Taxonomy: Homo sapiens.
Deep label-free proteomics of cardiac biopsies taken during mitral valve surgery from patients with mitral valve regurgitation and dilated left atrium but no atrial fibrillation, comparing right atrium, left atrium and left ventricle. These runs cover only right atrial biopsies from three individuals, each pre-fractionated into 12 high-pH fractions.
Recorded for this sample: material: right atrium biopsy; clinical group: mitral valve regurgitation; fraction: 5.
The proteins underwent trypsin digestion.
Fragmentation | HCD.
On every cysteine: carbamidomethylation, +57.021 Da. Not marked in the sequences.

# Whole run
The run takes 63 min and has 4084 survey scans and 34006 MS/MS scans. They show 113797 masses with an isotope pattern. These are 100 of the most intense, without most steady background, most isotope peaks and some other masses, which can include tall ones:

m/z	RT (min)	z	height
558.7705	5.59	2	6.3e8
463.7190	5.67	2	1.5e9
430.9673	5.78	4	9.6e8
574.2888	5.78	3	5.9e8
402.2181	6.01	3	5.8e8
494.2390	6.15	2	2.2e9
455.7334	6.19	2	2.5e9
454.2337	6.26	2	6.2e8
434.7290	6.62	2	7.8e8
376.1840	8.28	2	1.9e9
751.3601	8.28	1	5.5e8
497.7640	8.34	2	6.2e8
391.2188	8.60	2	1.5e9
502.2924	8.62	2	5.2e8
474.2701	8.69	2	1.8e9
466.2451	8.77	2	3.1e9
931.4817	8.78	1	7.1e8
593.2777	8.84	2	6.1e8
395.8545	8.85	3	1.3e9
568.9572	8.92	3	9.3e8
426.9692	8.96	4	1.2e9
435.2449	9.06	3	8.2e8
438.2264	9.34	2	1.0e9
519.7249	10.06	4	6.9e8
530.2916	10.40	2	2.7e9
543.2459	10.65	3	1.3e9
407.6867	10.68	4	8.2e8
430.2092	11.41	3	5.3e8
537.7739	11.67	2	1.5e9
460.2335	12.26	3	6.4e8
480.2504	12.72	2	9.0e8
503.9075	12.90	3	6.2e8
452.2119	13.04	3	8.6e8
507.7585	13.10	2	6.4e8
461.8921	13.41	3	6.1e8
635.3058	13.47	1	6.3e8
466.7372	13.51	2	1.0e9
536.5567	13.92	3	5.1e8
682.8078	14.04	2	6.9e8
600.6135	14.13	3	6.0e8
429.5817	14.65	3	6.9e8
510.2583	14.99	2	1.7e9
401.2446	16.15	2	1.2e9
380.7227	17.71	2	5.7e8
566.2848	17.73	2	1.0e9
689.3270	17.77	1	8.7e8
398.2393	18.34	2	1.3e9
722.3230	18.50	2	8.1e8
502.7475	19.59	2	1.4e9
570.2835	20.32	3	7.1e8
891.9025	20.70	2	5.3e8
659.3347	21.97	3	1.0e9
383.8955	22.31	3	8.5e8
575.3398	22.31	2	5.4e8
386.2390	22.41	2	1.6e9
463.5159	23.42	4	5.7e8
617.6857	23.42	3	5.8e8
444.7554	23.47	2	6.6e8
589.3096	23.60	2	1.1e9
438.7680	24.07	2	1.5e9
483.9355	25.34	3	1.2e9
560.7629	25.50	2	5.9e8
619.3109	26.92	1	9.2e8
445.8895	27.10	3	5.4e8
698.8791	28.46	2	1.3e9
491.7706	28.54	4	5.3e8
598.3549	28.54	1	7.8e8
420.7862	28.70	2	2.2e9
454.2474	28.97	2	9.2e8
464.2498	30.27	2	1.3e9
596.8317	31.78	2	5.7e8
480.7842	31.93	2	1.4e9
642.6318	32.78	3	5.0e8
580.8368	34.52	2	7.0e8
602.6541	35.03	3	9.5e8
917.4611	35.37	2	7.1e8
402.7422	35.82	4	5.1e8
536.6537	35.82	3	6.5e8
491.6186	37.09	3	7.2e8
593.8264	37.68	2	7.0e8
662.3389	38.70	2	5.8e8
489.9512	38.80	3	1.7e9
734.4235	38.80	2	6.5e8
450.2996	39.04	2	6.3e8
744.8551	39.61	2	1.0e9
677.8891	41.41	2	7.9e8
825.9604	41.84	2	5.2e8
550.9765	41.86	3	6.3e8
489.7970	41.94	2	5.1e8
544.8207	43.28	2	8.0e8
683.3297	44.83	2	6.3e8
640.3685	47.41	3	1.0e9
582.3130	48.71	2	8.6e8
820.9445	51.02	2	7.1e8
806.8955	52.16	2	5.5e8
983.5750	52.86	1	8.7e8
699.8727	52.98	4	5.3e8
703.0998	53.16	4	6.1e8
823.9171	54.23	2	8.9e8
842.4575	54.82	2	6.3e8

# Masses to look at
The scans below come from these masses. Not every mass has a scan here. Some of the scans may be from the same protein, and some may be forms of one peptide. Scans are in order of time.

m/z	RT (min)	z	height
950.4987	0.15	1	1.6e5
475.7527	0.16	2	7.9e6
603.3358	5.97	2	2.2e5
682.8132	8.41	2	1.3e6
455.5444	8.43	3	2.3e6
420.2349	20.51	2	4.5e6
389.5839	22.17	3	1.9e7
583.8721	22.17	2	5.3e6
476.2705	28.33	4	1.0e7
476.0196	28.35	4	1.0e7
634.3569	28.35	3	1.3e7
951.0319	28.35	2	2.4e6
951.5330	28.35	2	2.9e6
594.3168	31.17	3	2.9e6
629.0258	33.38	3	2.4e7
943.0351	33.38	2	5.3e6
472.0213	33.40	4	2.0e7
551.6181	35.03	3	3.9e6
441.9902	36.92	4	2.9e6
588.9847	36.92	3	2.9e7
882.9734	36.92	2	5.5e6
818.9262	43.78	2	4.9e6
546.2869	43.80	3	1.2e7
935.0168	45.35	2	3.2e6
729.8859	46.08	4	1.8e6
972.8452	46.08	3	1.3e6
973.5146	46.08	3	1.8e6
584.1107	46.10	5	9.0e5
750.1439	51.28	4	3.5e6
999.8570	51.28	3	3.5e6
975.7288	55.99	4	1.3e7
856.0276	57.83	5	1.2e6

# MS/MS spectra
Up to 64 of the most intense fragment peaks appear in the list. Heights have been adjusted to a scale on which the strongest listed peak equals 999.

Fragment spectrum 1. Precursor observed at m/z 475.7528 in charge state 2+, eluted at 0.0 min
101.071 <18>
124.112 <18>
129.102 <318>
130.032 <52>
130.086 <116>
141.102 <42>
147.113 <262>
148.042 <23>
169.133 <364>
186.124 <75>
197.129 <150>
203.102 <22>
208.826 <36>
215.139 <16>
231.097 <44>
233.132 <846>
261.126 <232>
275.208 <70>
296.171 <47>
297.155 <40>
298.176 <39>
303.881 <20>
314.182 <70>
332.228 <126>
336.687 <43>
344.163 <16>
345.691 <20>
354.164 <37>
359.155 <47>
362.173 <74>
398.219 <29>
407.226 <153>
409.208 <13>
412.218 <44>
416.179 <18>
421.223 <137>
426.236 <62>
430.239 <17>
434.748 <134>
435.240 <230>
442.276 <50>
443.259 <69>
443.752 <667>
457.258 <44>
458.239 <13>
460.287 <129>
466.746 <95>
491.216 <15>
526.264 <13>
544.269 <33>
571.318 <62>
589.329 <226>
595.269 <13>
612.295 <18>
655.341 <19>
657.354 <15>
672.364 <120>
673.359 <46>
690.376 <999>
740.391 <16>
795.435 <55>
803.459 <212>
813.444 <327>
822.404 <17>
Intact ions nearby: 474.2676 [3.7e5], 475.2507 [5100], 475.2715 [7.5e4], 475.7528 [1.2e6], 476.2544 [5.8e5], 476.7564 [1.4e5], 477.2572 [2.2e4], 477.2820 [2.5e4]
Putative peptide: M[Oxidation]LTEQGKK, 99%
From: NAD(P) transhydrogenase, mitochondrial (NNT, Q13423)
Ions assigned: Q immonium 101.07, y1-H2O 129.10, y1-NH3 130.09, y1 147.11, int. GK 186.12, b2-CH4SO 197.13, int. TE-CO 203.10, int. LT 215.14, int. TE 231.10, a2 233.13, b2 261.13, y2 275.21, b3-CH4SO 298.18, int. QGK 314.18, y3 332.23, y6-H2O 2+ 336.69, b3-H2O 344.16, y6 2+ 345.69, int. TEQ 359.16, b3 362.17, int. TEQG 416.18, y4-H2O 442.28, y4-NH3 443.26, prec-CH4SO 2+ 443.75, y4 460.29, prec-H2O 2+ 466.75, b4 491.22, y5-H2O 571.32, y5 589.33, b6-CH4SO 612.30, y6-H2O 672.36, y6 690.38, b7-CH4SO 740.39, y7 803.46

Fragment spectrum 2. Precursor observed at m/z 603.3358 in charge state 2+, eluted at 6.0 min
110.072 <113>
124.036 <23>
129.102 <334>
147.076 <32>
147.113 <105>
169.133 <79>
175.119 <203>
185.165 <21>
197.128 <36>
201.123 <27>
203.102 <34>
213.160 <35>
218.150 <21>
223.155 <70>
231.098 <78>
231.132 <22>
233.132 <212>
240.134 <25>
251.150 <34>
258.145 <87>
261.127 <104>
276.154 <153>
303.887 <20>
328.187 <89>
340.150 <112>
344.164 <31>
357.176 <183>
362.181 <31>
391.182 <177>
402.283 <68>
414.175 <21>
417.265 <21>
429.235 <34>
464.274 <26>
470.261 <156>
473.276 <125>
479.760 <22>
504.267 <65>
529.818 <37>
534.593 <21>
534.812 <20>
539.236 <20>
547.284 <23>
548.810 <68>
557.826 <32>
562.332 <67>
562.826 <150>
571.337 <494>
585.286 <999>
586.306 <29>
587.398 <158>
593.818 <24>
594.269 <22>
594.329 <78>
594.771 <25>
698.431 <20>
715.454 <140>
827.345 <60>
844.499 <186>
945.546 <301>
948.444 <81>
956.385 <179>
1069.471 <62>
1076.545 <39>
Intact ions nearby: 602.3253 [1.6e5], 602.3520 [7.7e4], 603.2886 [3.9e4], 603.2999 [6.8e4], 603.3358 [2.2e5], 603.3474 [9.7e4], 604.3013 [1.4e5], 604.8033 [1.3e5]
Compared with scan 1, this peptide measures about 255.17 Da heavier. Shared peaks include that scan's b2. Moved by the same mass: that scan's y1 to 402.28 (y3 here), y3 to 587.40 (y5 here), y4 to 715.45 (y6 here), y5 to 844.50 (y7 here), y6 to 945.55 (y8 here).
Putative peptide: M[Oxidation]LTEQGKKVR, 99%
From: NAD(P) transhydrogenase, mitochondrial (NNT, Q13423)
Ions assigned: y1 175.12, b2-CH4SO 197.13, a2 233.13, b2 261.13, b3-H2O 344.16, y3 402.28, y8-H2O 2+ 464.27, y8 2+ 473.28, y9 2+ 529.82, prec-CH4SO 2+ 571.34, y5 587.40, prec-H2O 2+ 594.33, y6-NH3 698.43, y6 715.45, y7 844.50, y8 945.55

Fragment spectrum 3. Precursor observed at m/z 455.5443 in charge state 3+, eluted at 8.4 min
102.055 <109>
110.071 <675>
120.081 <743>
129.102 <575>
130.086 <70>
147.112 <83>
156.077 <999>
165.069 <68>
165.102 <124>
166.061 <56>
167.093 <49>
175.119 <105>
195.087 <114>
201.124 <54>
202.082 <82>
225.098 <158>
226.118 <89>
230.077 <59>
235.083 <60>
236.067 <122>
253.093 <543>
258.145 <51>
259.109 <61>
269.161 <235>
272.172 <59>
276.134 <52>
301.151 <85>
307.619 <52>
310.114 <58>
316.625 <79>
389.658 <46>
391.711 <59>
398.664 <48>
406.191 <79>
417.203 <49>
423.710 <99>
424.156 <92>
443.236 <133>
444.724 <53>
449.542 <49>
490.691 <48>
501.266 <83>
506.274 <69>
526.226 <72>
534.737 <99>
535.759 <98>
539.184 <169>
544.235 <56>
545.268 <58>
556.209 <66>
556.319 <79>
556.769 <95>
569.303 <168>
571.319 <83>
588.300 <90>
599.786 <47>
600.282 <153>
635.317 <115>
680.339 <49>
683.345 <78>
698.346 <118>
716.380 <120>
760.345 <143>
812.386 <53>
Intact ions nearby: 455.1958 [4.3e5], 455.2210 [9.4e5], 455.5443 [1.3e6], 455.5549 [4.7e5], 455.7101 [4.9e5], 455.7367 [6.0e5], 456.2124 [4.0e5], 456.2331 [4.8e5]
Putative peptide: DHGNDKESNVLH, 99%
From: Translation initiation factor IF-3, mitochondrial (MTIF3, Q9H2K0)
Ions assigned: E immonium 102.06, H immonium 110.07, y1 156.08, int. HG-CO 167.09, int. HG 195.09, int. SN 202.08, a2 225.10, int. ND 230.08, b2-H2O 235.08, b2 253.09, int. KE 258.15, y2 269.16, int. SNV 301.15, b3 310.11, b7-H2O 2+ 389.66, b7 2+ 398.66, y11 3+ 417.20, b4 424.16, prec-H2O 3+ 449.54, b9-NH3 2+ 490.69, b5 539.18, y10 2+ 556.77, y5 569.30, y6-H2O 680.34, y6 698.35

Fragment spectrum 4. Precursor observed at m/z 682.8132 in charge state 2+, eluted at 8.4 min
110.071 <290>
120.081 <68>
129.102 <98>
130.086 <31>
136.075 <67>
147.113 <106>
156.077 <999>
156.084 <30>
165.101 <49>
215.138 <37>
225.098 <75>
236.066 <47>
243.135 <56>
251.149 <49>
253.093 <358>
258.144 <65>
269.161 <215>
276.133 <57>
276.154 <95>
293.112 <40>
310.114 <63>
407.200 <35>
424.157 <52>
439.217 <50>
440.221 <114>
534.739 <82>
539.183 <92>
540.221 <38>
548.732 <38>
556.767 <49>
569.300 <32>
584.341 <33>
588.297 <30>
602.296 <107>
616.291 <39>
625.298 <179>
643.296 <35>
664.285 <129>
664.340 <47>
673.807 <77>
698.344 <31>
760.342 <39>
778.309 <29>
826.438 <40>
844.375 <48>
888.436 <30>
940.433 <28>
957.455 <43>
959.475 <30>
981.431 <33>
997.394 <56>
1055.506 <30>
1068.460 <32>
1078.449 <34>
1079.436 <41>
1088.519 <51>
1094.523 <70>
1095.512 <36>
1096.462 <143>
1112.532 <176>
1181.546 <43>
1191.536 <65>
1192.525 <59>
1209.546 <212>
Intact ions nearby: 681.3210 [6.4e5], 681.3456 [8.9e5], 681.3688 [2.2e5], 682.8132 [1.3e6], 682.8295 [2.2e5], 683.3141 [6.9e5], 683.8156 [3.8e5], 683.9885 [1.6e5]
The same neutral mass as scan 3, at another charge and at about the same time. Shared peaks include that scan's b3, b4, b5, y1, y2, y5, y6 and y10 2+.
Putative peptide: DHGNDKESNVLH, 99%
From: Translation initiation factor IF-3, mitochondrial (MTIF3, Q9H2K0)
Ions assigned: H immonium 110.07, y1 156.08, a2 225.10, y2-H2O 251.15, b2 253.09, int. KE 258.14, y2 269.16, b3 310.11, b4 424.16, b5 539.18, b10-NH3 2+ 540.22, b10 2+ 548.73, y10 2+ 556.77, y5 569.30, y11-H2O 2+ 616.29, y11 2+ 625.30, prec-H2O 2+ 673.81, y6 698.34, b7-H2O 778.31, y7 826.44, b9 997.39, y9 1055.51, b10-H2O 1078.45, b10-NH3 1079.44, y10-H2O 1094.52, y10-NH3 1095.51, b10 1096.46, y10 1112.53, a11 1181.55, b11-H2O 1191.54, b11-NH3 1192.53, b11 1209.55

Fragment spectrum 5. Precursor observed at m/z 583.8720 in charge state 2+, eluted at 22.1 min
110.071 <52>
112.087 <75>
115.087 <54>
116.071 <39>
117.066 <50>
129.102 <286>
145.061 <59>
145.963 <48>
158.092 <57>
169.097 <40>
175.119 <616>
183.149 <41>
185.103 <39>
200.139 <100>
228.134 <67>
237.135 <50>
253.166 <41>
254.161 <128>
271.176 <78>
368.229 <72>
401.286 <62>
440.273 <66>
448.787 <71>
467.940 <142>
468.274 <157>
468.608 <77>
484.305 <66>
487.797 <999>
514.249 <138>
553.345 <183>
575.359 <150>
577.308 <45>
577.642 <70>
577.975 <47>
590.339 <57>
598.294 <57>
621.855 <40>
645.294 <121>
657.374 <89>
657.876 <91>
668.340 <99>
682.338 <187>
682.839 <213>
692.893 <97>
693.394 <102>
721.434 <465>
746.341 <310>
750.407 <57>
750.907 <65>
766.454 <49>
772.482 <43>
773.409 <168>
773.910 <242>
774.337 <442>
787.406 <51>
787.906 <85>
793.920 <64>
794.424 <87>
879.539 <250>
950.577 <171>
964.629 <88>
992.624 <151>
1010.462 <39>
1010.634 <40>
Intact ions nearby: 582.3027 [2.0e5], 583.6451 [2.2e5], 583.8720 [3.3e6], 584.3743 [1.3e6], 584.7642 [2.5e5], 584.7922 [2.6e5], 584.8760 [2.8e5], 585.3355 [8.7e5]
Putative peptide: AKAPLRELLR, 99%
From: Scaffold protein ILK (ILK, Q13418)
Ions assigned: R-NH3 immonium 112.09, y1-NH3 158.09, y1 175.12, b2 200.14, b3-H2O 253.17, b3 271.18, b4 368.23, y3 401.29, b8 2+ 440.27, y7 2+ 448.79, y8 2+ 484.31, prec-NH3 2+ 575.36, b7 766.45, b8 879.54, y8-NH3 950.58, a9 964.63, b9 992.62

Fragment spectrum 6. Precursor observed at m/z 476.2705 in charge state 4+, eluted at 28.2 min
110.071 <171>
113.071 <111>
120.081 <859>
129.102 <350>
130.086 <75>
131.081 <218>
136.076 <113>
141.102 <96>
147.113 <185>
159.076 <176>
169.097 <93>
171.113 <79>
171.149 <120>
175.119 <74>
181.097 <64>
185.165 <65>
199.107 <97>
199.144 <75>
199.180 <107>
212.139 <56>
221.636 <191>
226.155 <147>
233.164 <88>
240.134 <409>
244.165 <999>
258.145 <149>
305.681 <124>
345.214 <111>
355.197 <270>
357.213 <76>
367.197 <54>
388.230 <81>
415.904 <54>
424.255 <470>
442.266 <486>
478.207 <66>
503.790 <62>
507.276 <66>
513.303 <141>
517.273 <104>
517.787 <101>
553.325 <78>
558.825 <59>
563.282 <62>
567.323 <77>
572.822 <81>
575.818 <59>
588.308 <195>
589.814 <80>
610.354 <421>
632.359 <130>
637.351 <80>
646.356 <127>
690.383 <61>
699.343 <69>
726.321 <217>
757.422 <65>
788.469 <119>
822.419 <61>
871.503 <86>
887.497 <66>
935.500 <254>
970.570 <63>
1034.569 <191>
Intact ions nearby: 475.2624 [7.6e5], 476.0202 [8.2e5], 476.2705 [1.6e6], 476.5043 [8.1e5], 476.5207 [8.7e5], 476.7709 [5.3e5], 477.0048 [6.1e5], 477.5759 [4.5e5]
Putative peptide: GTVVM[Oxidation]KDGKVIFPAPTPK isolated at M+1, 99%
From: NAD(P) transhydrogenase, mitochondrial (NNT, Q13423)
Ions assigned: F immonium 120.08, y1-H2O 129.10, y1-NH3 130.09, a2 131.08, int. PA-CO 141.10, y1 147.11, b2 159.08, int. PA 169.10, int. PT-CO 171.11, int. VV-CO 171.15, int. PT-H2O 181.10, int. PT 199.11, int. VV 199.14, y4 2+ 221.64, y2-H2O 226.16, b3-H2O 240.13, y2 244.17, b3 258.15, y6 2+ 305.68, y3 345.21, b4 357.21, int. PAPT 367.20, y4-H2O 424.26, y4 442.27, b10-H2O 2+ 507.28, y5 513.30, b11 2+ 572.82, y6 610.35, b12-H2O 2+ 637.35, b12 2+ 646.36, y7 757.42

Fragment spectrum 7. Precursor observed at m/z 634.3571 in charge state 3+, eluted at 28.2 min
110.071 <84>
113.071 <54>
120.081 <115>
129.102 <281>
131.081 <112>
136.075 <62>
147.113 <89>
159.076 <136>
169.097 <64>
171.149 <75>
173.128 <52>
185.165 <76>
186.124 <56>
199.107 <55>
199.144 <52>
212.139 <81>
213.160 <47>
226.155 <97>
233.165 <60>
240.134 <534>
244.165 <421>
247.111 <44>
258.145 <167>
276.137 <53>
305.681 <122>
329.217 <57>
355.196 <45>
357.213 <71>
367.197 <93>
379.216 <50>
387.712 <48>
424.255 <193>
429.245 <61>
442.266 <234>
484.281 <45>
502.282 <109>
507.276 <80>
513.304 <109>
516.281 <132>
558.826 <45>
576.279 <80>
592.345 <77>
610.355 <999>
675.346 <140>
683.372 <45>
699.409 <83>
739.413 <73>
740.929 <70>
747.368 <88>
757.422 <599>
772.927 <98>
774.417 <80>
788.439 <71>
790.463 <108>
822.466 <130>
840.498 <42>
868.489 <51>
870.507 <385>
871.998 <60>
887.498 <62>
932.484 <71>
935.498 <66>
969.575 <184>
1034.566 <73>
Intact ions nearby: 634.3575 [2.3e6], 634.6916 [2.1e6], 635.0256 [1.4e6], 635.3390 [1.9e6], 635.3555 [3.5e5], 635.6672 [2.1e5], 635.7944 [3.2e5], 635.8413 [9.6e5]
Putative peptide: GTVVM[Oxidation]KDGKVIFPAPTPK, 99%
From: NAD(P) transhydrogenase, mitochondrial (NNT, Q13423)
Ions assigned: F immonium 120.08, y1-H2O 129.10, a2 131.08, y1 147.11, b2 159.08, int. PA 169.10, int. VV-CO 171.15, int. VI-CO 185.17, int. GK 186.12, int. PT 199.11, int. VV 199.14, int. VI 213.16, y2-H2O 226.16, b3-H2O 240.13, y2 244.17, int. VM[Oxidation] 247.11, b3 258.15, int. M[Oxidation]K 276.14, y6 2+ 305.68, a4 329.22, b4 357.21, int. PAPT 367.20, y7 2+ 379.22, y4-H2O 424.26, int. KDGK 429.25, y4 442.27, b10-H2O 2+ 507.28, y5 513.30, b10 2+ 516.28, y6-H2O 592.35, y6 610.36, b7-CH4SO 683.37, y13 2+ 699.41, y7-H2O 739.41, y14-CH4SO 2+ 740.93, b7 747.37, y7 757.42, y14 2+ 772.93, y15-CH4SO 2+ 790.46, y15 2+ 822.47, b9-CH4SO 868.49, y8 870.51, y16 2+ 872.00, b9 932.48, y9 969.58

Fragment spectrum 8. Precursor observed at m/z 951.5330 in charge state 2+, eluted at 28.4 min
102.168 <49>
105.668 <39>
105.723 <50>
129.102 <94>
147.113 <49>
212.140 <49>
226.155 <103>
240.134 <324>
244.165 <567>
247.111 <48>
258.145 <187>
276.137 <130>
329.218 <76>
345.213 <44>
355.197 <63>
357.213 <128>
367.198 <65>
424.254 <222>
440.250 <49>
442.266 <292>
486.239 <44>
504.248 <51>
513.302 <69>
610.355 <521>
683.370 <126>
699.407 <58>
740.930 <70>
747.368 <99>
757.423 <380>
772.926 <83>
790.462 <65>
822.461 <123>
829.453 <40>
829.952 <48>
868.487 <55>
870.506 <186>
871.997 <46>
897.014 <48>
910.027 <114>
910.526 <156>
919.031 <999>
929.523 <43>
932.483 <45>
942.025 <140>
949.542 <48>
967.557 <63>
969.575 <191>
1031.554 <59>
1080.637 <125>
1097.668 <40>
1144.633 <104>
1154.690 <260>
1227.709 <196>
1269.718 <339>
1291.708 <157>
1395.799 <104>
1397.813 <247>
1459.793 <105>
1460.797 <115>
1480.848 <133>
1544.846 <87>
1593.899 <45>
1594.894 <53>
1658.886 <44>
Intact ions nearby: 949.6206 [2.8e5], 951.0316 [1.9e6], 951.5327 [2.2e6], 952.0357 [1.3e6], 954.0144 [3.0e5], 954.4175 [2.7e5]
Putative peptide: GTVVM[Oxidation]KDGKVIFPAPTPK isolated at M+1, 99%
From: NAD(P) transhydrogenase, mitochondrial (NNT, Q13423)
Ions assigned: y1-H2O 129.10, y1 147.11, y2-H2O 226.16, b3-H2O 240.13, y2 244.17, int. VM[Oxidation] 247.11, b3 258.15, int. M[Oxidation]K 276.14, a4 329.22, y3 345.21, b4 357.21, int. PAPT 367.20, y4-H2O 424.25, b5-CH4SO 440.25, y4 442.27, b5-H2O 486.24, b5 504.25, y5 513.30, y6 610.36, b7-CH4SO 683.37, y13 2+ 699.41, y14-CH4SO 2+ 740.93, b7 747.37, y7 757.42, y14 2+ 772.93, y15-CH4SO 2+ 790.46, y15 2+ 822.46, b16 2+ 829.45, b16 2+ isotope 829.95, b9-CH4SO 868.49, y8 870.51, y16 2+ 872.00, prec-CH4SO 2+ 919.03, b9 932.48, prec-H2O 2+ 942.03, b10-CH4SO 967.56, y9 969.58, b10 1031.55, y10-NH3 1080.64, y10 1097.67, b11 1144.63, y11 1154.69, b12-CH4SO 1227.71, y12 1269.72, b12 1291.71, b14-CH4SO 1395.80, y13 1397.81, b14 1459.79, b14 isotope 1460.80, y14-CH4SO 1480.85, y14 1544.85, b16-CH4SO 1593.90, b16-CH4SO isotope 1594.89

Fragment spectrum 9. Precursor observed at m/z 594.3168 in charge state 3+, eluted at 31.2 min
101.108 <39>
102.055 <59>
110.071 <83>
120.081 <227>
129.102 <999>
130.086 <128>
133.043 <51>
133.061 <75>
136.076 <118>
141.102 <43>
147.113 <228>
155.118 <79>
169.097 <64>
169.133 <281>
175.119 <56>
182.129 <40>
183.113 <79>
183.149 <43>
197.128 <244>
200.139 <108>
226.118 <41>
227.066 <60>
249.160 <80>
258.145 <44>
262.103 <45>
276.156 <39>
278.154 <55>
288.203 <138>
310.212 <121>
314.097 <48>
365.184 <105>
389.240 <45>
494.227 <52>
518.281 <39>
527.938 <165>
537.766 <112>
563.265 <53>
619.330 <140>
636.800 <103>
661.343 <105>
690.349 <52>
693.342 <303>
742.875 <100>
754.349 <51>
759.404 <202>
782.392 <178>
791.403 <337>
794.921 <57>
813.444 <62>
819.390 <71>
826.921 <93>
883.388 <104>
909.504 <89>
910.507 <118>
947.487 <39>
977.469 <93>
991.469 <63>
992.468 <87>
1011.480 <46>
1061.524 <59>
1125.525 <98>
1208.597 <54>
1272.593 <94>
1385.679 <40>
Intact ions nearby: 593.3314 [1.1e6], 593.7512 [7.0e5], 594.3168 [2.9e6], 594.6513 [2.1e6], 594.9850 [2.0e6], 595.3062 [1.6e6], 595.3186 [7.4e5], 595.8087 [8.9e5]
Putative peptide: KAPVLFNKEM[Oxidation]IESMK, 99%
From: NAD(P) transhydrogenase, mitochondrial (NNT, Q13423)
Ions assigned: a1 101.11, E immonium 102.06, F immonium 120.08, y1-H2O 129.10, y1-NH3 130.09, y1 147.11, b2-H2O 182.13, b2-NH3 183.11, b2 200.14, y2 278.15, int. PVL 310.21, y3 365.18, y4 494.23, y13 3+ 527.94, y9 2+ 563.27, y10 2+ 636.80, y11-CH4SO 2+ 661.34, y6-CH4SO 690.35, y11 2+ 693.34, y12 2+ 742.88, y6 754.35, y13-CH4SO 2+ 759.40, y13-H2O 2+ 782.39, y13 2+ 791.40, y14-CH4SO 2+ 794.92, y7-CH4SO 819.39, y14 2+ 826.92, y7 883.39, y8-CH4SO 947.49, y8 1011.48, y9-CH4SO 1061.52, y9 1125.53, y10-CH4SO 1208.60, y10 1272.59, y11 1385.68

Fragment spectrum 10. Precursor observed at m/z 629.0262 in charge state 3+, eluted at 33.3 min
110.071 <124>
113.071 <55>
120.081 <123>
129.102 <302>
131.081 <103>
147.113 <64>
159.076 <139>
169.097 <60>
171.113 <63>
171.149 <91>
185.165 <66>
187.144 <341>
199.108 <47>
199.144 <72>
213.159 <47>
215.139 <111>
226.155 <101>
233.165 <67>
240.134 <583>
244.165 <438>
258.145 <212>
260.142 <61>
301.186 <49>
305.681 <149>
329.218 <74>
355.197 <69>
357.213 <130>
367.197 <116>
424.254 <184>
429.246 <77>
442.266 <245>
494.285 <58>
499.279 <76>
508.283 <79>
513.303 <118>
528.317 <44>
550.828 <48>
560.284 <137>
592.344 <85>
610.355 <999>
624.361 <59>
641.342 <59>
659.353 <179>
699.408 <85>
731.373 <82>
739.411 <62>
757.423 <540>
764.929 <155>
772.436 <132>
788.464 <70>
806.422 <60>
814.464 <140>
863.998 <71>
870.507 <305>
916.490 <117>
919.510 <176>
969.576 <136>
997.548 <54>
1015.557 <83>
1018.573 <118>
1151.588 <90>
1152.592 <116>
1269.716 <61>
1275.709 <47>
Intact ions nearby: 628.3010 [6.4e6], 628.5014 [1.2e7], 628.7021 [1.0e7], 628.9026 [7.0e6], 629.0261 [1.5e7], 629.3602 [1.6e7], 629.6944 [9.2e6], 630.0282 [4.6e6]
Relative to scan 7, the neutral mass is about 15.99 Da lighter. Shared peaks include scan 7's y4, y5, y6, y6 2+, y7, y8, y9 and y13 2+. Moved by the same mass, divided by the ion's charge: scan 7's b7 to 731.37, b9 to 916.49, b10 2+ to 508.28, y14 2+ to 764.93, y15 2+ to 814.46.
Putative peptide: GTVVMKDGKVIFPAPTPK, 99%
From: NAD(P) transhydrogenase, mitochondrial (NNT, Q13423)
Ions assigned: F immonium 120.08, y1-H2O 129.10, a2 131.08, y1 147.11, b2 159.08, int. PA 169.10, int. PT-CO 171.11, int. VV-CO 171.15, int. VI-CO 185.17, int. PT 199.11, int. VV 199.14, int. VI 213.16, y2-H2O 226.16, b3-H2O 240.13, y2 244.17, b3 258.15, int. MK 260.14, y6 2+ 305.68, a4 329.22, b4 357.21, int. PAPT 367.20, y4-H2O 424.25, int. KDGK 429.25, y4 442.27, b10-H2O 2+ 499.28, b10 2+ 508.28, y5 513.30, y6-H2O 592.34, y6 610.36, y13 2+ 699.41, b7 731.37, y7-H2O 739.41, y7 757.42, y14 2+ 764.93, y15 2+ 814.46, y16 2+ 864.00, y8 870.51, b9 916.49, y9 969.58, b10-H2O 997.55, b10 1015.56, y12 1269.72, b12 1275.71

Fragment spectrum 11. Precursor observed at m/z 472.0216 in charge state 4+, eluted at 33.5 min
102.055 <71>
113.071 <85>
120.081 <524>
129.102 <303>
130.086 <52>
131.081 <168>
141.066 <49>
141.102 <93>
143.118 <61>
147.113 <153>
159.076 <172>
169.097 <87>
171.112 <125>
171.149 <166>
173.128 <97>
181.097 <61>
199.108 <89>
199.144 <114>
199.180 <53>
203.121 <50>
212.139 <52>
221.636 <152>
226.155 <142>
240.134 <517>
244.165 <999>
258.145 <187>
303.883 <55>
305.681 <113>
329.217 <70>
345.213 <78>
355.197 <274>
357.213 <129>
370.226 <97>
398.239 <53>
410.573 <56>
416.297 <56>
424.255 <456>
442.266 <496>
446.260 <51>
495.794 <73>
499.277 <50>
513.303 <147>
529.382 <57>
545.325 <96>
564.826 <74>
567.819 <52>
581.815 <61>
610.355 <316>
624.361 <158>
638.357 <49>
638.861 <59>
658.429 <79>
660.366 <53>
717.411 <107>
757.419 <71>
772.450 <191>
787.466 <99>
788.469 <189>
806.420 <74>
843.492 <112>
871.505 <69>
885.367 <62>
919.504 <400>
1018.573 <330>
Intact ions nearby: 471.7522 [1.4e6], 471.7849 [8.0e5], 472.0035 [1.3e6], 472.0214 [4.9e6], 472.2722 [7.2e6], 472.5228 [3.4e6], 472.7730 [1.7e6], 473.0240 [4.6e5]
The same neutral mass as scan 10, at another charge and at about the same time. The peaks in common include scan 10's b4, y1, y2, y4, y5, y6, y6 2+ and y7.
Putative peptide: GTVVMKDGKVIFPAPTPK, 99%
From: NAD(P) transhydrogenase, mitochondrial (NNT, Q13423)
Ions assigned: F immonium 120.08, y1-H2O 129.10, y1-NH3 130.09, a2 131.08, b2-H2O 141.07, int. PA-CO 141.10, y1 147.11, b2 159.08, int. PA 169.10, int. PT-CO 171.11, int. VV-CO 171.15, int. PT-H2O 181.10, int. PT 199.11, int. VV 199.14, y4 2+ 221.64, y2-H2O 226.16, b3-H2O 240.13, y2 244.17, b3 258.15, y6 2+ 305.68, a4 329.22, y3 345.21, b4 357.21, y4-H2O 424.26, y4 442.27, b10-H2O 2+ 499.28, y5 513.30, b11 2+ 564.83, y6 610.36, b12 2+ 638.36, b12 2+ isotope 638.86, y7 757.42

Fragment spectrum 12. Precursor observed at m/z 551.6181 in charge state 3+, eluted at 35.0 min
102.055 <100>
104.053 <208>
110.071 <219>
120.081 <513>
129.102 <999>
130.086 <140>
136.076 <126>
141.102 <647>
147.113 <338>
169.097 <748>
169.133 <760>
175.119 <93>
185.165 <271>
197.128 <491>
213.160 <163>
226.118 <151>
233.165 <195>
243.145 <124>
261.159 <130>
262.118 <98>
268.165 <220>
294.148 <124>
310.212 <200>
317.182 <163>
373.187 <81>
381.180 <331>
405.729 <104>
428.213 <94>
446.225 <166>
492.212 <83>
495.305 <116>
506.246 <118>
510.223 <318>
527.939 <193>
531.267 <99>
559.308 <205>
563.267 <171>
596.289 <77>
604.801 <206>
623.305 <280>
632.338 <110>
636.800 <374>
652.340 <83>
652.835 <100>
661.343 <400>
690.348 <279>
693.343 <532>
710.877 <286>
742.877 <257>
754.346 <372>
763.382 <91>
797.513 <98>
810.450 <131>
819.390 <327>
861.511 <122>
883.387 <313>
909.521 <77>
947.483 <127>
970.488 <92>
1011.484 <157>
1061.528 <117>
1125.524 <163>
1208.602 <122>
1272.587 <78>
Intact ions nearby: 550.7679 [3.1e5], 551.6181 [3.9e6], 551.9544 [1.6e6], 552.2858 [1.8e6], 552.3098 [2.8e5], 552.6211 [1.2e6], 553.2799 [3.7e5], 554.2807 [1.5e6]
Compared with scan 9, this peptide measures about 128.10 Da lighter. The peaks in common include that scan's y8, y9, y9 2+, y10, y10 2+, y11 2+, y12 2+ and y13 3+.
Putative peptide: APVLFNKEMIESM[Oxidation]K, 99%
From: NAD(P) transhydrogenase, mitochondrial (NNT, Q13423)
Ions assigned: E immonium 102.06, M immonium 104.05, F immonium 120.08, y1-H2O 129.10, y1-NH3 130.09, a2 141.10, y1 147.11, b2 169.10, int. PV-CO 169.13, int. VL-CO 185.17, int. PV 197.13, int. VL 213.16, int. LF-CO 233.17, int. NK 243.15, int. LF 261.16, int. FN 262.12, b3 268.17, y2 294.15, int. PVL 310.21, y3-CH4SO 317.18, y3 381.18, y4-CH4SO 446.23, y4-H2O 492.21, y8 2+ 506.25, y4 510.22, y13 3+ 527.94, y9-CH4SO 2+ 531.27, y5-CH4SO 559.31, y9 2+ 563.27, y10-CH4SO 2+ 604.80, y5 623.31, y10 2+ 636.80, y11-CH4SO 2+ 661.34, y6-CH4SO 690.35, y11 2+ 693.34, y12-CH4SO 2+ 710.88, y12 2+ 742.88, y6 754.35, y7-CH4SO 819.39, y7 883.39, y8-CH4SO 947.48, y8 1011.48, y9-CH4SO 1061.53, y9 1125.52, y10-CH4SO 1208.60, y10 1272.59

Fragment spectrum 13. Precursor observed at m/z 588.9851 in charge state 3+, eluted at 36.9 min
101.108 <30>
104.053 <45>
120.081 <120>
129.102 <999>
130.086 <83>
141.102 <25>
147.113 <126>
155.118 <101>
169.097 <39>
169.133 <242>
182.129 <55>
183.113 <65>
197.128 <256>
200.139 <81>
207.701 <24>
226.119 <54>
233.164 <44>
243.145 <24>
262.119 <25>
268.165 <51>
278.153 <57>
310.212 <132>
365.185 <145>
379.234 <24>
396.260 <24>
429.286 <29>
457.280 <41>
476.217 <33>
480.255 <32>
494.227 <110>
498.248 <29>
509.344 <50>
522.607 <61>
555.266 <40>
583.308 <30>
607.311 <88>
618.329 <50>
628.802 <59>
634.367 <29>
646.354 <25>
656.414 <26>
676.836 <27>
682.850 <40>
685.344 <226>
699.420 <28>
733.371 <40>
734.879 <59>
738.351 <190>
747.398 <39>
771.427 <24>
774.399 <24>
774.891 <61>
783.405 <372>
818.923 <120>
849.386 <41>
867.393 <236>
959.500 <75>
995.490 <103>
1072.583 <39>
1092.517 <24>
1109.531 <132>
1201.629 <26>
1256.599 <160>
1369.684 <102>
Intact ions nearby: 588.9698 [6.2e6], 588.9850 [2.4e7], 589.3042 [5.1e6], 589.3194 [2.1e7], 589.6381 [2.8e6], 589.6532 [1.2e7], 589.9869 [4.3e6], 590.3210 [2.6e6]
Relative to scan 9, the neutral mass is about 16.00 Da lighter. Shared peaks include scan 9's b2, y1, y2, y3 and y4. Shifted by that mass, divided by the ion's charge: that scan's y6 to 738.35, y7 to 867.39, y8 to 995.49, y9 to 1109.53, y9 2+ to 555.27.
Putative peptide: KAPVLFNKEMIESMK, 99%
From: NAD(P) transhydrogenase, mitochondrial (NNT, Q13423)
Ions assigned: a1 101.11, M immonium 104.05, F immonium 120.08, y1-H2O 129.10, y1-NH3 130.09, int. AP-CO 141.10, y1 147.11, int. AP 169.10, int. PV-CO 169.13, b2-H2O 182.13, b2-NH3 183.11, int. PV 197.13, b2 200.14, int. NK 243.15, int. FN 262.12, int. APV 268.17, y2 278.15, int. PVL 310.21, y3 365.19, b4-NH3 379.23, b4 396.26, int. PVLF 457.28, y4-H2O 476.22, y4 494.23, y8 2+ 498.25, b5 509.34, y13 3+ 522.61, y9 2+ 555.27, prec-NH3 3+ 583.31, y5 607.31, y10 2+ 628.80, b6 656.41, y11-NH3 2+ 676.84, y11 2+ 685.34, int. PVLFNK 699.42, y12 2+ 734.88, y6 738.35, y13-H2O 2+ 774.40, y13-NH3 2+ 774.89, y13 2+ 783.41, y14 2+ 818.92, y7-H2O 849.39, y7 867.39, y8 995.49, y9 1109.53, y10 1256.60, y11 1369.68
Further peaks fit a co-eluting peptide: ADLTEYLSTHYKAPR [z=3] - y5 634.37, y6 771.43, y8 959.50, y9 1072.58

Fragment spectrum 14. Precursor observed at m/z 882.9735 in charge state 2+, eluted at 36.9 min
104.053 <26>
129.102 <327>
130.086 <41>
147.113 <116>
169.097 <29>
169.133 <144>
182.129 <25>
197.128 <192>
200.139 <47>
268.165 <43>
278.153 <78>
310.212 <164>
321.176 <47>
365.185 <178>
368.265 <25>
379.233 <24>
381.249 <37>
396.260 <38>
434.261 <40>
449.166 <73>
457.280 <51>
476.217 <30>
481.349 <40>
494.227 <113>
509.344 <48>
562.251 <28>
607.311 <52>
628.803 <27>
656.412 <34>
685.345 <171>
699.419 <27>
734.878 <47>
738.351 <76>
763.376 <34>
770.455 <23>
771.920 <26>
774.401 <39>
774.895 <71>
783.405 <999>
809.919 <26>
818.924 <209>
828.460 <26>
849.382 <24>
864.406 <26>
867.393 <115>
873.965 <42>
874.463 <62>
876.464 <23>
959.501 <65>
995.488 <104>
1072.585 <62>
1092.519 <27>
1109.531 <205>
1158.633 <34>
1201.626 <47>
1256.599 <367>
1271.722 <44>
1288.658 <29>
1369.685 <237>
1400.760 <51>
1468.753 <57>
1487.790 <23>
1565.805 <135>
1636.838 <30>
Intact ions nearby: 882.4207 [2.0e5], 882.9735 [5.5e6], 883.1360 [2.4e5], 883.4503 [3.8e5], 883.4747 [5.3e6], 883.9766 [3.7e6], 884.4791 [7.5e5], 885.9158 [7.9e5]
The same neutral mass as scan 13, in a different charge state and at about the same time. The peaks in common include that scan's y9, y10, y10 2+, y11, y11 2+, y12 2+, y13 2+ and y14 2+.
Putative peptide: KAPVLFNKEMIESMK, 99%
From: NAD(P) transhydrogenase, mitochondrial (NNT, Q13423)
Ions assigned: M immonium 104.05, y1-H2O 129.10, y1-NH3 130.09, y1 147.11, int. AP 169.10, int. PV-CO 169.13, b2-H2O 182.13, int. PV 197.13, b2 200.14, int. APV 268.17, y2 278.15, int. PVL 310.21, y3 365.19, a4 368.27, b4-NH3 379.23, int. APVL 381.25, b4 396.26, int. PVLF 457.28, y4-H2O 476.22, a5 481.35, y4 494.23, b5 509.34, y5 607.31, y10 2+ 628.80, b6 656.41, y11 2+ 685.35, int. PVLFNK 699.42, y12 2+ 734.88, y6 738.35, b7 770.46, y13-H2O 2+ 774.40, y13-NH3 2+ 774.90, y13 2+ 783.41, b14 2+ 809.92, y14 2+ 818.92, y7-H2O 849.38, y7 867.39, prec-H2O 2+ 873.97, prec-NH3 2+ 874.46, y8 995.49, y9 1109.53, b10 1158.63, y10 1256.60, b11 1271.72, y11 1369.69, b12 1400.76, y12 1468.75, b13 1487.79, y13 1565.81, y14 1636.84

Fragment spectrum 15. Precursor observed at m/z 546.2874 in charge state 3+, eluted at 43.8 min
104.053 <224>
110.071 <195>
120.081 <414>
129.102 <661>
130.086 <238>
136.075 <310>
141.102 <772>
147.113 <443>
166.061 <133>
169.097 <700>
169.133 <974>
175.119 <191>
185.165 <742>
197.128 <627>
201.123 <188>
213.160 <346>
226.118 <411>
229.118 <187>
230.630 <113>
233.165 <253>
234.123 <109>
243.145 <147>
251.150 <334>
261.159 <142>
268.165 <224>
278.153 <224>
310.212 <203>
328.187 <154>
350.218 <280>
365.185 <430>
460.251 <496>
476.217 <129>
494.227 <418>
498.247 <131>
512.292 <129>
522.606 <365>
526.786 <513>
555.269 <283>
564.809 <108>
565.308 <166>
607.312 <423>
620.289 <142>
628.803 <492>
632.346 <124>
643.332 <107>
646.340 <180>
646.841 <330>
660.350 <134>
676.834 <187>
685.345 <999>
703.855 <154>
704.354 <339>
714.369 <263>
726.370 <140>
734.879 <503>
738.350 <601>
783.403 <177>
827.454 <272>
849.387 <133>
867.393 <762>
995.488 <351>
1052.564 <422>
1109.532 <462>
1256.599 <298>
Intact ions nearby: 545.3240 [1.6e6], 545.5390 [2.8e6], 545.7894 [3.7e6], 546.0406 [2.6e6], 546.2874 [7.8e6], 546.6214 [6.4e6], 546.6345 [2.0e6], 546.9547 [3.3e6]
Against scan 12, the neutral mass is about 15.99 Da lighter. The peaks in common include scan 12's b2, b3 and y1. Shifted by that mass: that scan's y2 to 278.15, y3 to 365.19, y4 to 494.23, y5 to 607.31, y6 to 738.35.
Putative peptide: APVLFNKEMIESMK, 99%
From: NAD(P) transhydrogenase, mitochondrial (NNT, Q13423)
Ions assigned: M immonium 104.05, F immonium 120.08, y1-H2O 129.10, y1-NH3 130.09, a2 141.10, y1 147.11, b2 169.10, int. PV-CO 169.13, int. VL-CO 185.17, int. PV 197.13, int. VL 213.16, int. LF-CO 233.17, int. NK 243.15, int. LF 261.16, b3 268.17, y2 278.15, int. PVL 310.21, y3 365.19, y4-H2O 476.22, y4 494.23, y8 2+ 498.25, y13 3+ 522.61, y9 2+ 555.27, y5 607.31, y10-NH3 2+ 620.29, y10 2+ 628.80, y11-NH3 2+ 676.83, y11 2+ 685.35, y12-NH3 2+ 726.37, y12 2+ 734.88, y6 738.35, y13 2+ 783.40, y7-H2O 849.39, y7 867.39, y8 995.49, y9 1109.53, y10 1256.60

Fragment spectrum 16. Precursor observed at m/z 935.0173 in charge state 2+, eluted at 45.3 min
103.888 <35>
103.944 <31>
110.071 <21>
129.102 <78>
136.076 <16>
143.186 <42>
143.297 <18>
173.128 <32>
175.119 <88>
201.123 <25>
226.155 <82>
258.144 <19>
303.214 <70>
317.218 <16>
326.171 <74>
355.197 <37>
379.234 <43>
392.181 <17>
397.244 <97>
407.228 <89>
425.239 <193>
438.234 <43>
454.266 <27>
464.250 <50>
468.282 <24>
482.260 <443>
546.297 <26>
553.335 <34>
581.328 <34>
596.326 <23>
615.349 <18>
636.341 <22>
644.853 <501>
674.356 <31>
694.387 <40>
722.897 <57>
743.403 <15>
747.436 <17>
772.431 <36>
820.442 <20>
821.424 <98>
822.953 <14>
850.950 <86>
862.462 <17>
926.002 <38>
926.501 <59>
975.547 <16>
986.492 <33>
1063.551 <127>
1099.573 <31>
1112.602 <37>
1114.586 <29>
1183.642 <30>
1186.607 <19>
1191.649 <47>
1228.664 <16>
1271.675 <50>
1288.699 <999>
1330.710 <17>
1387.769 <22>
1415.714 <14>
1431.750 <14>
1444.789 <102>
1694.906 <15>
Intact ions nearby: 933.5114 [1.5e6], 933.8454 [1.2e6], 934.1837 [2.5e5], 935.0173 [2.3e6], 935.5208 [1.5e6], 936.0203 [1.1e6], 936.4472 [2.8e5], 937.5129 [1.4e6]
Putative peptide: [Gln->pyro-Glu]-QLTVGVPKEIFQNEKR, 99%
From: NAD(P) transhydrogenase, mitochondrial (NNT, Q13423)
Ions assigned: int. TV-CO 173.13, y1 175.12, int. TV 201.12, int. PK 226.16, int. KE 258.14, y2 303.21, b3 326.17, int. PKE 355.20, a4 397.24, b4-H2O 407.23, b4 425.24, a5 454.27, b5-H2O 464.25, int. PKEI 468.28, b5 482.26, y4 546.30, a6 553.34, b6 581.33, y9 2+ 596.33, int. PKEIF 615.35, y10-NH3 2+ 636.34, y10 2+ 644.85, y5 674.36, y11 2+ 694.39, y12 2+ 722.90, int. PKEIFQ 743.40, y13 2+ 772.43, y6 821.42, y14 2+ 822.95, prec-H2O 2+ 926.00, prec-NH3 2+ 926.50, y8 1063.55, y9 1191.65, y10-NH3 1271.68, y10 1288.70, y11 1387.77, y12 1444.79, b15 1694.91

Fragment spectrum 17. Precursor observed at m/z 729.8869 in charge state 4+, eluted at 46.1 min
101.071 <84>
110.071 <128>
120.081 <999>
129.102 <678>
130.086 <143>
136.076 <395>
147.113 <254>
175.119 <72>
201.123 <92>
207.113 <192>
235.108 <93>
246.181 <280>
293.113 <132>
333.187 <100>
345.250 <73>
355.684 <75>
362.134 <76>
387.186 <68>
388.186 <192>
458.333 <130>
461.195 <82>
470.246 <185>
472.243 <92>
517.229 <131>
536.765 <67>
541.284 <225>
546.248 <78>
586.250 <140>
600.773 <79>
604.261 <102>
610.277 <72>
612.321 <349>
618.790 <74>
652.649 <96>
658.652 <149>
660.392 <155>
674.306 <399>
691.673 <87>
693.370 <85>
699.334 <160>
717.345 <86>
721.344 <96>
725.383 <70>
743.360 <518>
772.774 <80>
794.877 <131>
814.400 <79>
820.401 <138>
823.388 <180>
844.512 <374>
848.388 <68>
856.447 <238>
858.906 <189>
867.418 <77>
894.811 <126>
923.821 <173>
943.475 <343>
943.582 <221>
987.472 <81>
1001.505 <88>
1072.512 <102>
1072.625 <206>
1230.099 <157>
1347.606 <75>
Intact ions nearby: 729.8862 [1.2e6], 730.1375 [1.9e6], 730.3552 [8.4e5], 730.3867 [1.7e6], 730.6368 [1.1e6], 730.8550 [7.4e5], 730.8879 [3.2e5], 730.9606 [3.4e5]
Putative peptide: FSDDHYRVAGAQIQGAKEVLASDLVVK, 99%
From: NAD(P) transhydrogenase, mitochondrial (NNT, Q13423)
Ions assigned: Q immonium 101.07, H immonium 110.07, F immonium 120.08, y1-H2O 129.10, y1-NH3 130.09, Y immonium 136.08, y1 147.11, a2 207.11, b2 235.11, y2 246.18, y3 345.25, int. LASD 387.19, y4 458.33, b7 2+ 461.20, b9 2+ 546.25, b11 2+ 610.28, b18 3+ 658.65, y6 660.39, b12 2+ 674.31, b19 3+ 691.67, prec-H2O 4+ 725.38, b14 2+ 794.88, b23 3+ 820.40, b15 2+ 823.39, y8 844.51, b16 2+ 858.91, y25 3+ 894.81, y26 3+ 923.82, y9 943.58, b18 2+ 987.47, y10 1072.63, b23 2+ 1230.10, b12 1347.61

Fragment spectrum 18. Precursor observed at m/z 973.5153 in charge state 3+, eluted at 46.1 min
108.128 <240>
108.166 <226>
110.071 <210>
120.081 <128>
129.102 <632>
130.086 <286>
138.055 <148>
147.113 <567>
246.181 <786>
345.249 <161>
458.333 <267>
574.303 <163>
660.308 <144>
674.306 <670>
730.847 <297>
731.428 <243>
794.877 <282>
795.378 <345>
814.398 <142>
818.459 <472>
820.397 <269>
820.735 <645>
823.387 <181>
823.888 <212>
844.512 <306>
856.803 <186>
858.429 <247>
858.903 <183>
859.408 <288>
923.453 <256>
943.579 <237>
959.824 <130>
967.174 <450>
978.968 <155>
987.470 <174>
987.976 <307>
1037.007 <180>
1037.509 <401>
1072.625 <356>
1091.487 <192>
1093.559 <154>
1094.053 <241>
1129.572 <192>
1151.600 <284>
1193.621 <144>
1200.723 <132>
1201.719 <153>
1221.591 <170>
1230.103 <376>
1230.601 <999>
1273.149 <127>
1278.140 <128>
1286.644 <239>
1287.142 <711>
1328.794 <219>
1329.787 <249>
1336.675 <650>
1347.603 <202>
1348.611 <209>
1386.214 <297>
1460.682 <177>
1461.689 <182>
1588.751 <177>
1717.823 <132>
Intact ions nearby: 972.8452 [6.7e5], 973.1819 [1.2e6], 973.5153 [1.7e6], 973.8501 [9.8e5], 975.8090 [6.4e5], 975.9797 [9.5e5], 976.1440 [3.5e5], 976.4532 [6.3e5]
Putative peptide: FSDDHYRVAGAQIQGAKEVLASDLVVK isolated at M+2, 99%
From: NAD(P) transhydrogenase, mitochondrial (NNT, Q13423)
Ions assigned: H immonium 110.07, F immonium 120.08, y1-H2O 129.10, y1-NH3 130.09, y1 147.11, y2 246.18, y3 345.25, y4 458.33, b12 2+ 674.31, b13 2+ 730.85, y7 731.43, b14 2+ 794.88, b14 2+ isotope 795.38, b15 2+ 823.39, b15 2+ isotope 823.89, y8 844.51, b16 2+ 858.90, b16 2+ isotope 859.41, y9 943.58, prec-NH3 3+ 967.17, b18-NH3 2+ 978.97, b18 2+ 987.47, b18 2+ isotope 987.98, b19 2+ 1037.01, b19 2+ isotope 1037.51, y10 1072.63, b9 1091.49, b20 2+ 1093.56, b20 2+ isotope 1094.05, y11 1200.72, y11 isotope 1201.72, b23-NH3 2+ 1221.59, b23 2+ 1230.10, b23 2+ isotope 1230.60, b24-NH3 2+ 1278.14, b24 2+ 1286.64, b24 2+ isotope 1287.14, b12 1347.60, b12 isotope 1348.61, b13 1460.68, b13 isotope 1461.69, b14 1588.75

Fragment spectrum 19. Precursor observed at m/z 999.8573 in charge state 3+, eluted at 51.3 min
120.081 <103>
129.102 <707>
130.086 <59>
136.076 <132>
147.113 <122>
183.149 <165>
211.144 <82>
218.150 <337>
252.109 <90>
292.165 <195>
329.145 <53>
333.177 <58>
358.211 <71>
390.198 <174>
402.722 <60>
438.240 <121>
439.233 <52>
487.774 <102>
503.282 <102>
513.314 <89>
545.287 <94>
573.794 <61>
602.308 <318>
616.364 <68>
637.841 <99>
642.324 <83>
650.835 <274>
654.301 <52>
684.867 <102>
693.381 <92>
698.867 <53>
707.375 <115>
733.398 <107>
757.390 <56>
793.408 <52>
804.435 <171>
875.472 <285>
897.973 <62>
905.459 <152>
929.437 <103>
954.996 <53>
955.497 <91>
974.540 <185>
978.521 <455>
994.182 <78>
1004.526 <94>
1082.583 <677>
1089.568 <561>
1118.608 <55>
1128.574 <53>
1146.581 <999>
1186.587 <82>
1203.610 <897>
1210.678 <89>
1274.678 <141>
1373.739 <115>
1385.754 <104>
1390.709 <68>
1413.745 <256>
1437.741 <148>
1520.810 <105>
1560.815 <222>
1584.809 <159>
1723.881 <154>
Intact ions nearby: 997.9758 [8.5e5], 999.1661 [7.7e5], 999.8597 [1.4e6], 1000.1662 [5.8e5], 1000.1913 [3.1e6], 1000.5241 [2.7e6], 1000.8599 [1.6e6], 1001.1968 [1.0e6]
Putative peptide: RSLGVGYAAVDNPIFYKPNTAM[Oxidation]LLGDAK, 99%
From: NAD(P) transhydrogenase, mitochondrial (NNT, Q13423)
Ions assigned: F immonium 120.08, y1-H2O 129.10, y1-NH3 130.09, Y immonium 136.08, y1 147.11, int. PI-CO 183.15, int. PI 211.14, y2 218.15, int. YK 292.17, int. VDN 329.15, y3 333.18, int. PIF 358.21, y4 390.20, b8 2+ 402.72, b9 2+ 438.24, int. FYK 439.23, b10 2+ 487.77, y5 503.28, b5 513.31, b11 2+ 545.29, y11 2+ 573.79, b12 2+ 602.31, y6 616.36, y12 2+ 637.84, b13-NH3 2+ 642.32, b13 2+ 650.84, b14-NH3 2+ 698.87, b14 2+ 707.38, b7 733.40, b8 804.44, b9 875.47, y16 2+ 897.97, y17 2+ 955.00, y17 2+ isotope 955.50, b10 974.54, prec-CH4SO 3+ 978.52, prec-NH3 3+ 994.18, y11-CH4SO 1082.58, b11 1089.57, y11-H2O 1128.57, y11 1146.58, b12-NH3 1186.59, b12 1203.61, y12-CH4SO 1210.68, y12 1274.68, y13-CH4SO 1373.74, a14 1385.75, b26 2+ 1390.71, b14 1413.75, y13 1437.74, y14-CH4SO 1520.81, b15 1560.82, y14 1584.81, b16 1723.88

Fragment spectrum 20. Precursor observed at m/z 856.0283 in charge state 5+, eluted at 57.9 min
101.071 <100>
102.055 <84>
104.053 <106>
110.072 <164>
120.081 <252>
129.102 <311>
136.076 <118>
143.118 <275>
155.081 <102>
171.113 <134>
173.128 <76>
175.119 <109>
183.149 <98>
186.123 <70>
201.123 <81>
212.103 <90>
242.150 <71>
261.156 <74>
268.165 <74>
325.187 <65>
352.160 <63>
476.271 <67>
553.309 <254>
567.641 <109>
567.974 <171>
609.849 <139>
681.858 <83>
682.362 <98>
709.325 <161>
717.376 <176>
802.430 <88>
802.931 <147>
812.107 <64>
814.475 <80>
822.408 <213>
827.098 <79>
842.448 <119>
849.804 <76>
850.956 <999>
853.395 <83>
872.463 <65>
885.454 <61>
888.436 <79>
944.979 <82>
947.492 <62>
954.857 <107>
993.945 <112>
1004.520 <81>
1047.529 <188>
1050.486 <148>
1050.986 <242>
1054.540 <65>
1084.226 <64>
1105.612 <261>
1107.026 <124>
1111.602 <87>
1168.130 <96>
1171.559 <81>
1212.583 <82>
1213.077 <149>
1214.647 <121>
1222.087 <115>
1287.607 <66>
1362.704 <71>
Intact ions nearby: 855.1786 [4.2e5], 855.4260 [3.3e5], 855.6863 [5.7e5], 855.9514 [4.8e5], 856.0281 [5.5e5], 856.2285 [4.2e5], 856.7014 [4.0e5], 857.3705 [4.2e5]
Putative peptide: GKNVDVSENEMEEIFHQILQTMPGIATFSSRPQAVQGGK isolated at M+3, 60%
From: Translation initiation factor IF-3, mitochondrial (MTIF3, Q9H2K0), if the peptide is right
Ions assigned: Q immonium 101.07, E immonium 102.06, M immonium 104.05, H immonium 110.07, F immonium 120.08, y1-H2O 129.10, b2 186.12, int. GIA 242.15, y3 261.16, int. PGI 268.17, y17 3+ 567.64, y17 3+ isotope 567.97, y13 2+ 681.86, y13 2+ isotope 682.36, y14 2+ 717.38, y16 2+ 802.43, y16 2+ isotope 802.93, y17-NH3 2+ 842.45, y17 2+ 850.96, b17 2+ 993.95, b18 2+ 1050.49, b18 2+ isotope 1050.99, b19 2+ 1107.03, b21-H2O 2+ 1212.58, b21-NH3 2+ 1213.08, y13 1362.70

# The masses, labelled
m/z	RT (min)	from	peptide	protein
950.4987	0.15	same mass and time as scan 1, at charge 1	M[Oxidation]LTEQGKK	NNT
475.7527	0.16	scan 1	M[Oxidation]LTEQGKK	NNT
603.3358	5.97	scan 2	M[Oxidation]LTEQGKKVR	NNT
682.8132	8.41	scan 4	DHGNDKESNVLH	MTIF3
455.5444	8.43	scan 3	DHGNDKESNVLH	MTIF3
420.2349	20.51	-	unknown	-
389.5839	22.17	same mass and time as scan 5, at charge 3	AKAPLRELLR	ILK
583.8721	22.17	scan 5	AKAPLRELLR	ILK
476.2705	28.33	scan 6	GTVVM[Oxidation]KDGKVIFPAPTPK isolated at M+1	NNT
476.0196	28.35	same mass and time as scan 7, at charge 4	GTVVM[Oxidation]KDGKVIFPAPTPK	NNT
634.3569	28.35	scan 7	GTVVM[Oxidation]KDGKVIFPAPTPK	NNT
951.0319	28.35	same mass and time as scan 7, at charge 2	GTVVM[Oxidation]KDGKVIFPAPTPK	NNT
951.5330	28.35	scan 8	GTVVM[Oxidation]KDGKVIFPAPTPK isolated at M+1	NNT
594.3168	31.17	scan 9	KAPVLFNKEM[Oxidation]IESMK	NNT
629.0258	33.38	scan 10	GTVVMKDGKVIFPAPTPK	NNT
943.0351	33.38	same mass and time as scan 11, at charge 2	GTVVMKDGKVIFPAPTPK	NNT
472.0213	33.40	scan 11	GTVVMKDGKVIFPAPTPK	NNT
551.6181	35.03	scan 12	APVLFNKEMIESM[Oxidation]K	NNT
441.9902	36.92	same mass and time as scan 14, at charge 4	KAPVLFNKEMIESMK	NNT
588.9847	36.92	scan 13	KAPVLFNKEMIESMK	NNT
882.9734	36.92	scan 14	KAPVLFNKEMIESMK	NNT
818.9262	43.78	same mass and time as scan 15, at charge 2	APVLFNKEMIESMK	NNT
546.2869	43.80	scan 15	APVLFNKEMIESMK	NNT
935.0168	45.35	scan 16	[Gln->pyro-Glu]-QLTVGVPKEIFQNEKR	NNT
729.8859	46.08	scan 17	FSDDHYRVAGAQIQGAKEVLASDLVVK	NNT
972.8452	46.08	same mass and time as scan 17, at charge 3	FSDDHYRVAGAQIQGAKEVLASDLVVK	NNT
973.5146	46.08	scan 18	FSDDHYRVAGAQIQGAKEVLASDLVVK isolated at M+2	NNT
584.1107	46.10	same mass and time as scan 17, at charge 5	FSDDHYRVAGAQIQGAKEVLASDLVVK	NNT
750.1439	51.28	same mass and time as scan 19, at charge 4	RSLGVGYAAVDNPIFYKPNTAM[Oxidation]LLGDAK	NNT
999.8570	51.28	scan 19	RSLGVGYAAVDNPIFYKPNTAM[Oxidation]LLGDAK	NNT
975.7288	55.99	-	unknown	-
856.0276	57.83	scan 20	GKNVDVSENEMEEIFHQILQTMPGIATFSSRPQAVQGGK isolated at M+3 (uncertain)	MTIF3, if the peptide is right

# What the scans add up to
- Scans 1, 2, 6, 7, 8, 9, 10, 11, 12, 13, 14, 15, 16, 17, 18 and 19: 8 peptides of NAD(P) transhydrogenase, mitochondrial (NNT, Q13423). These scans cover residues 56-71, 101-127, 324-338, 425-442, 950-959 and 1043-1070 of its 1086 residues.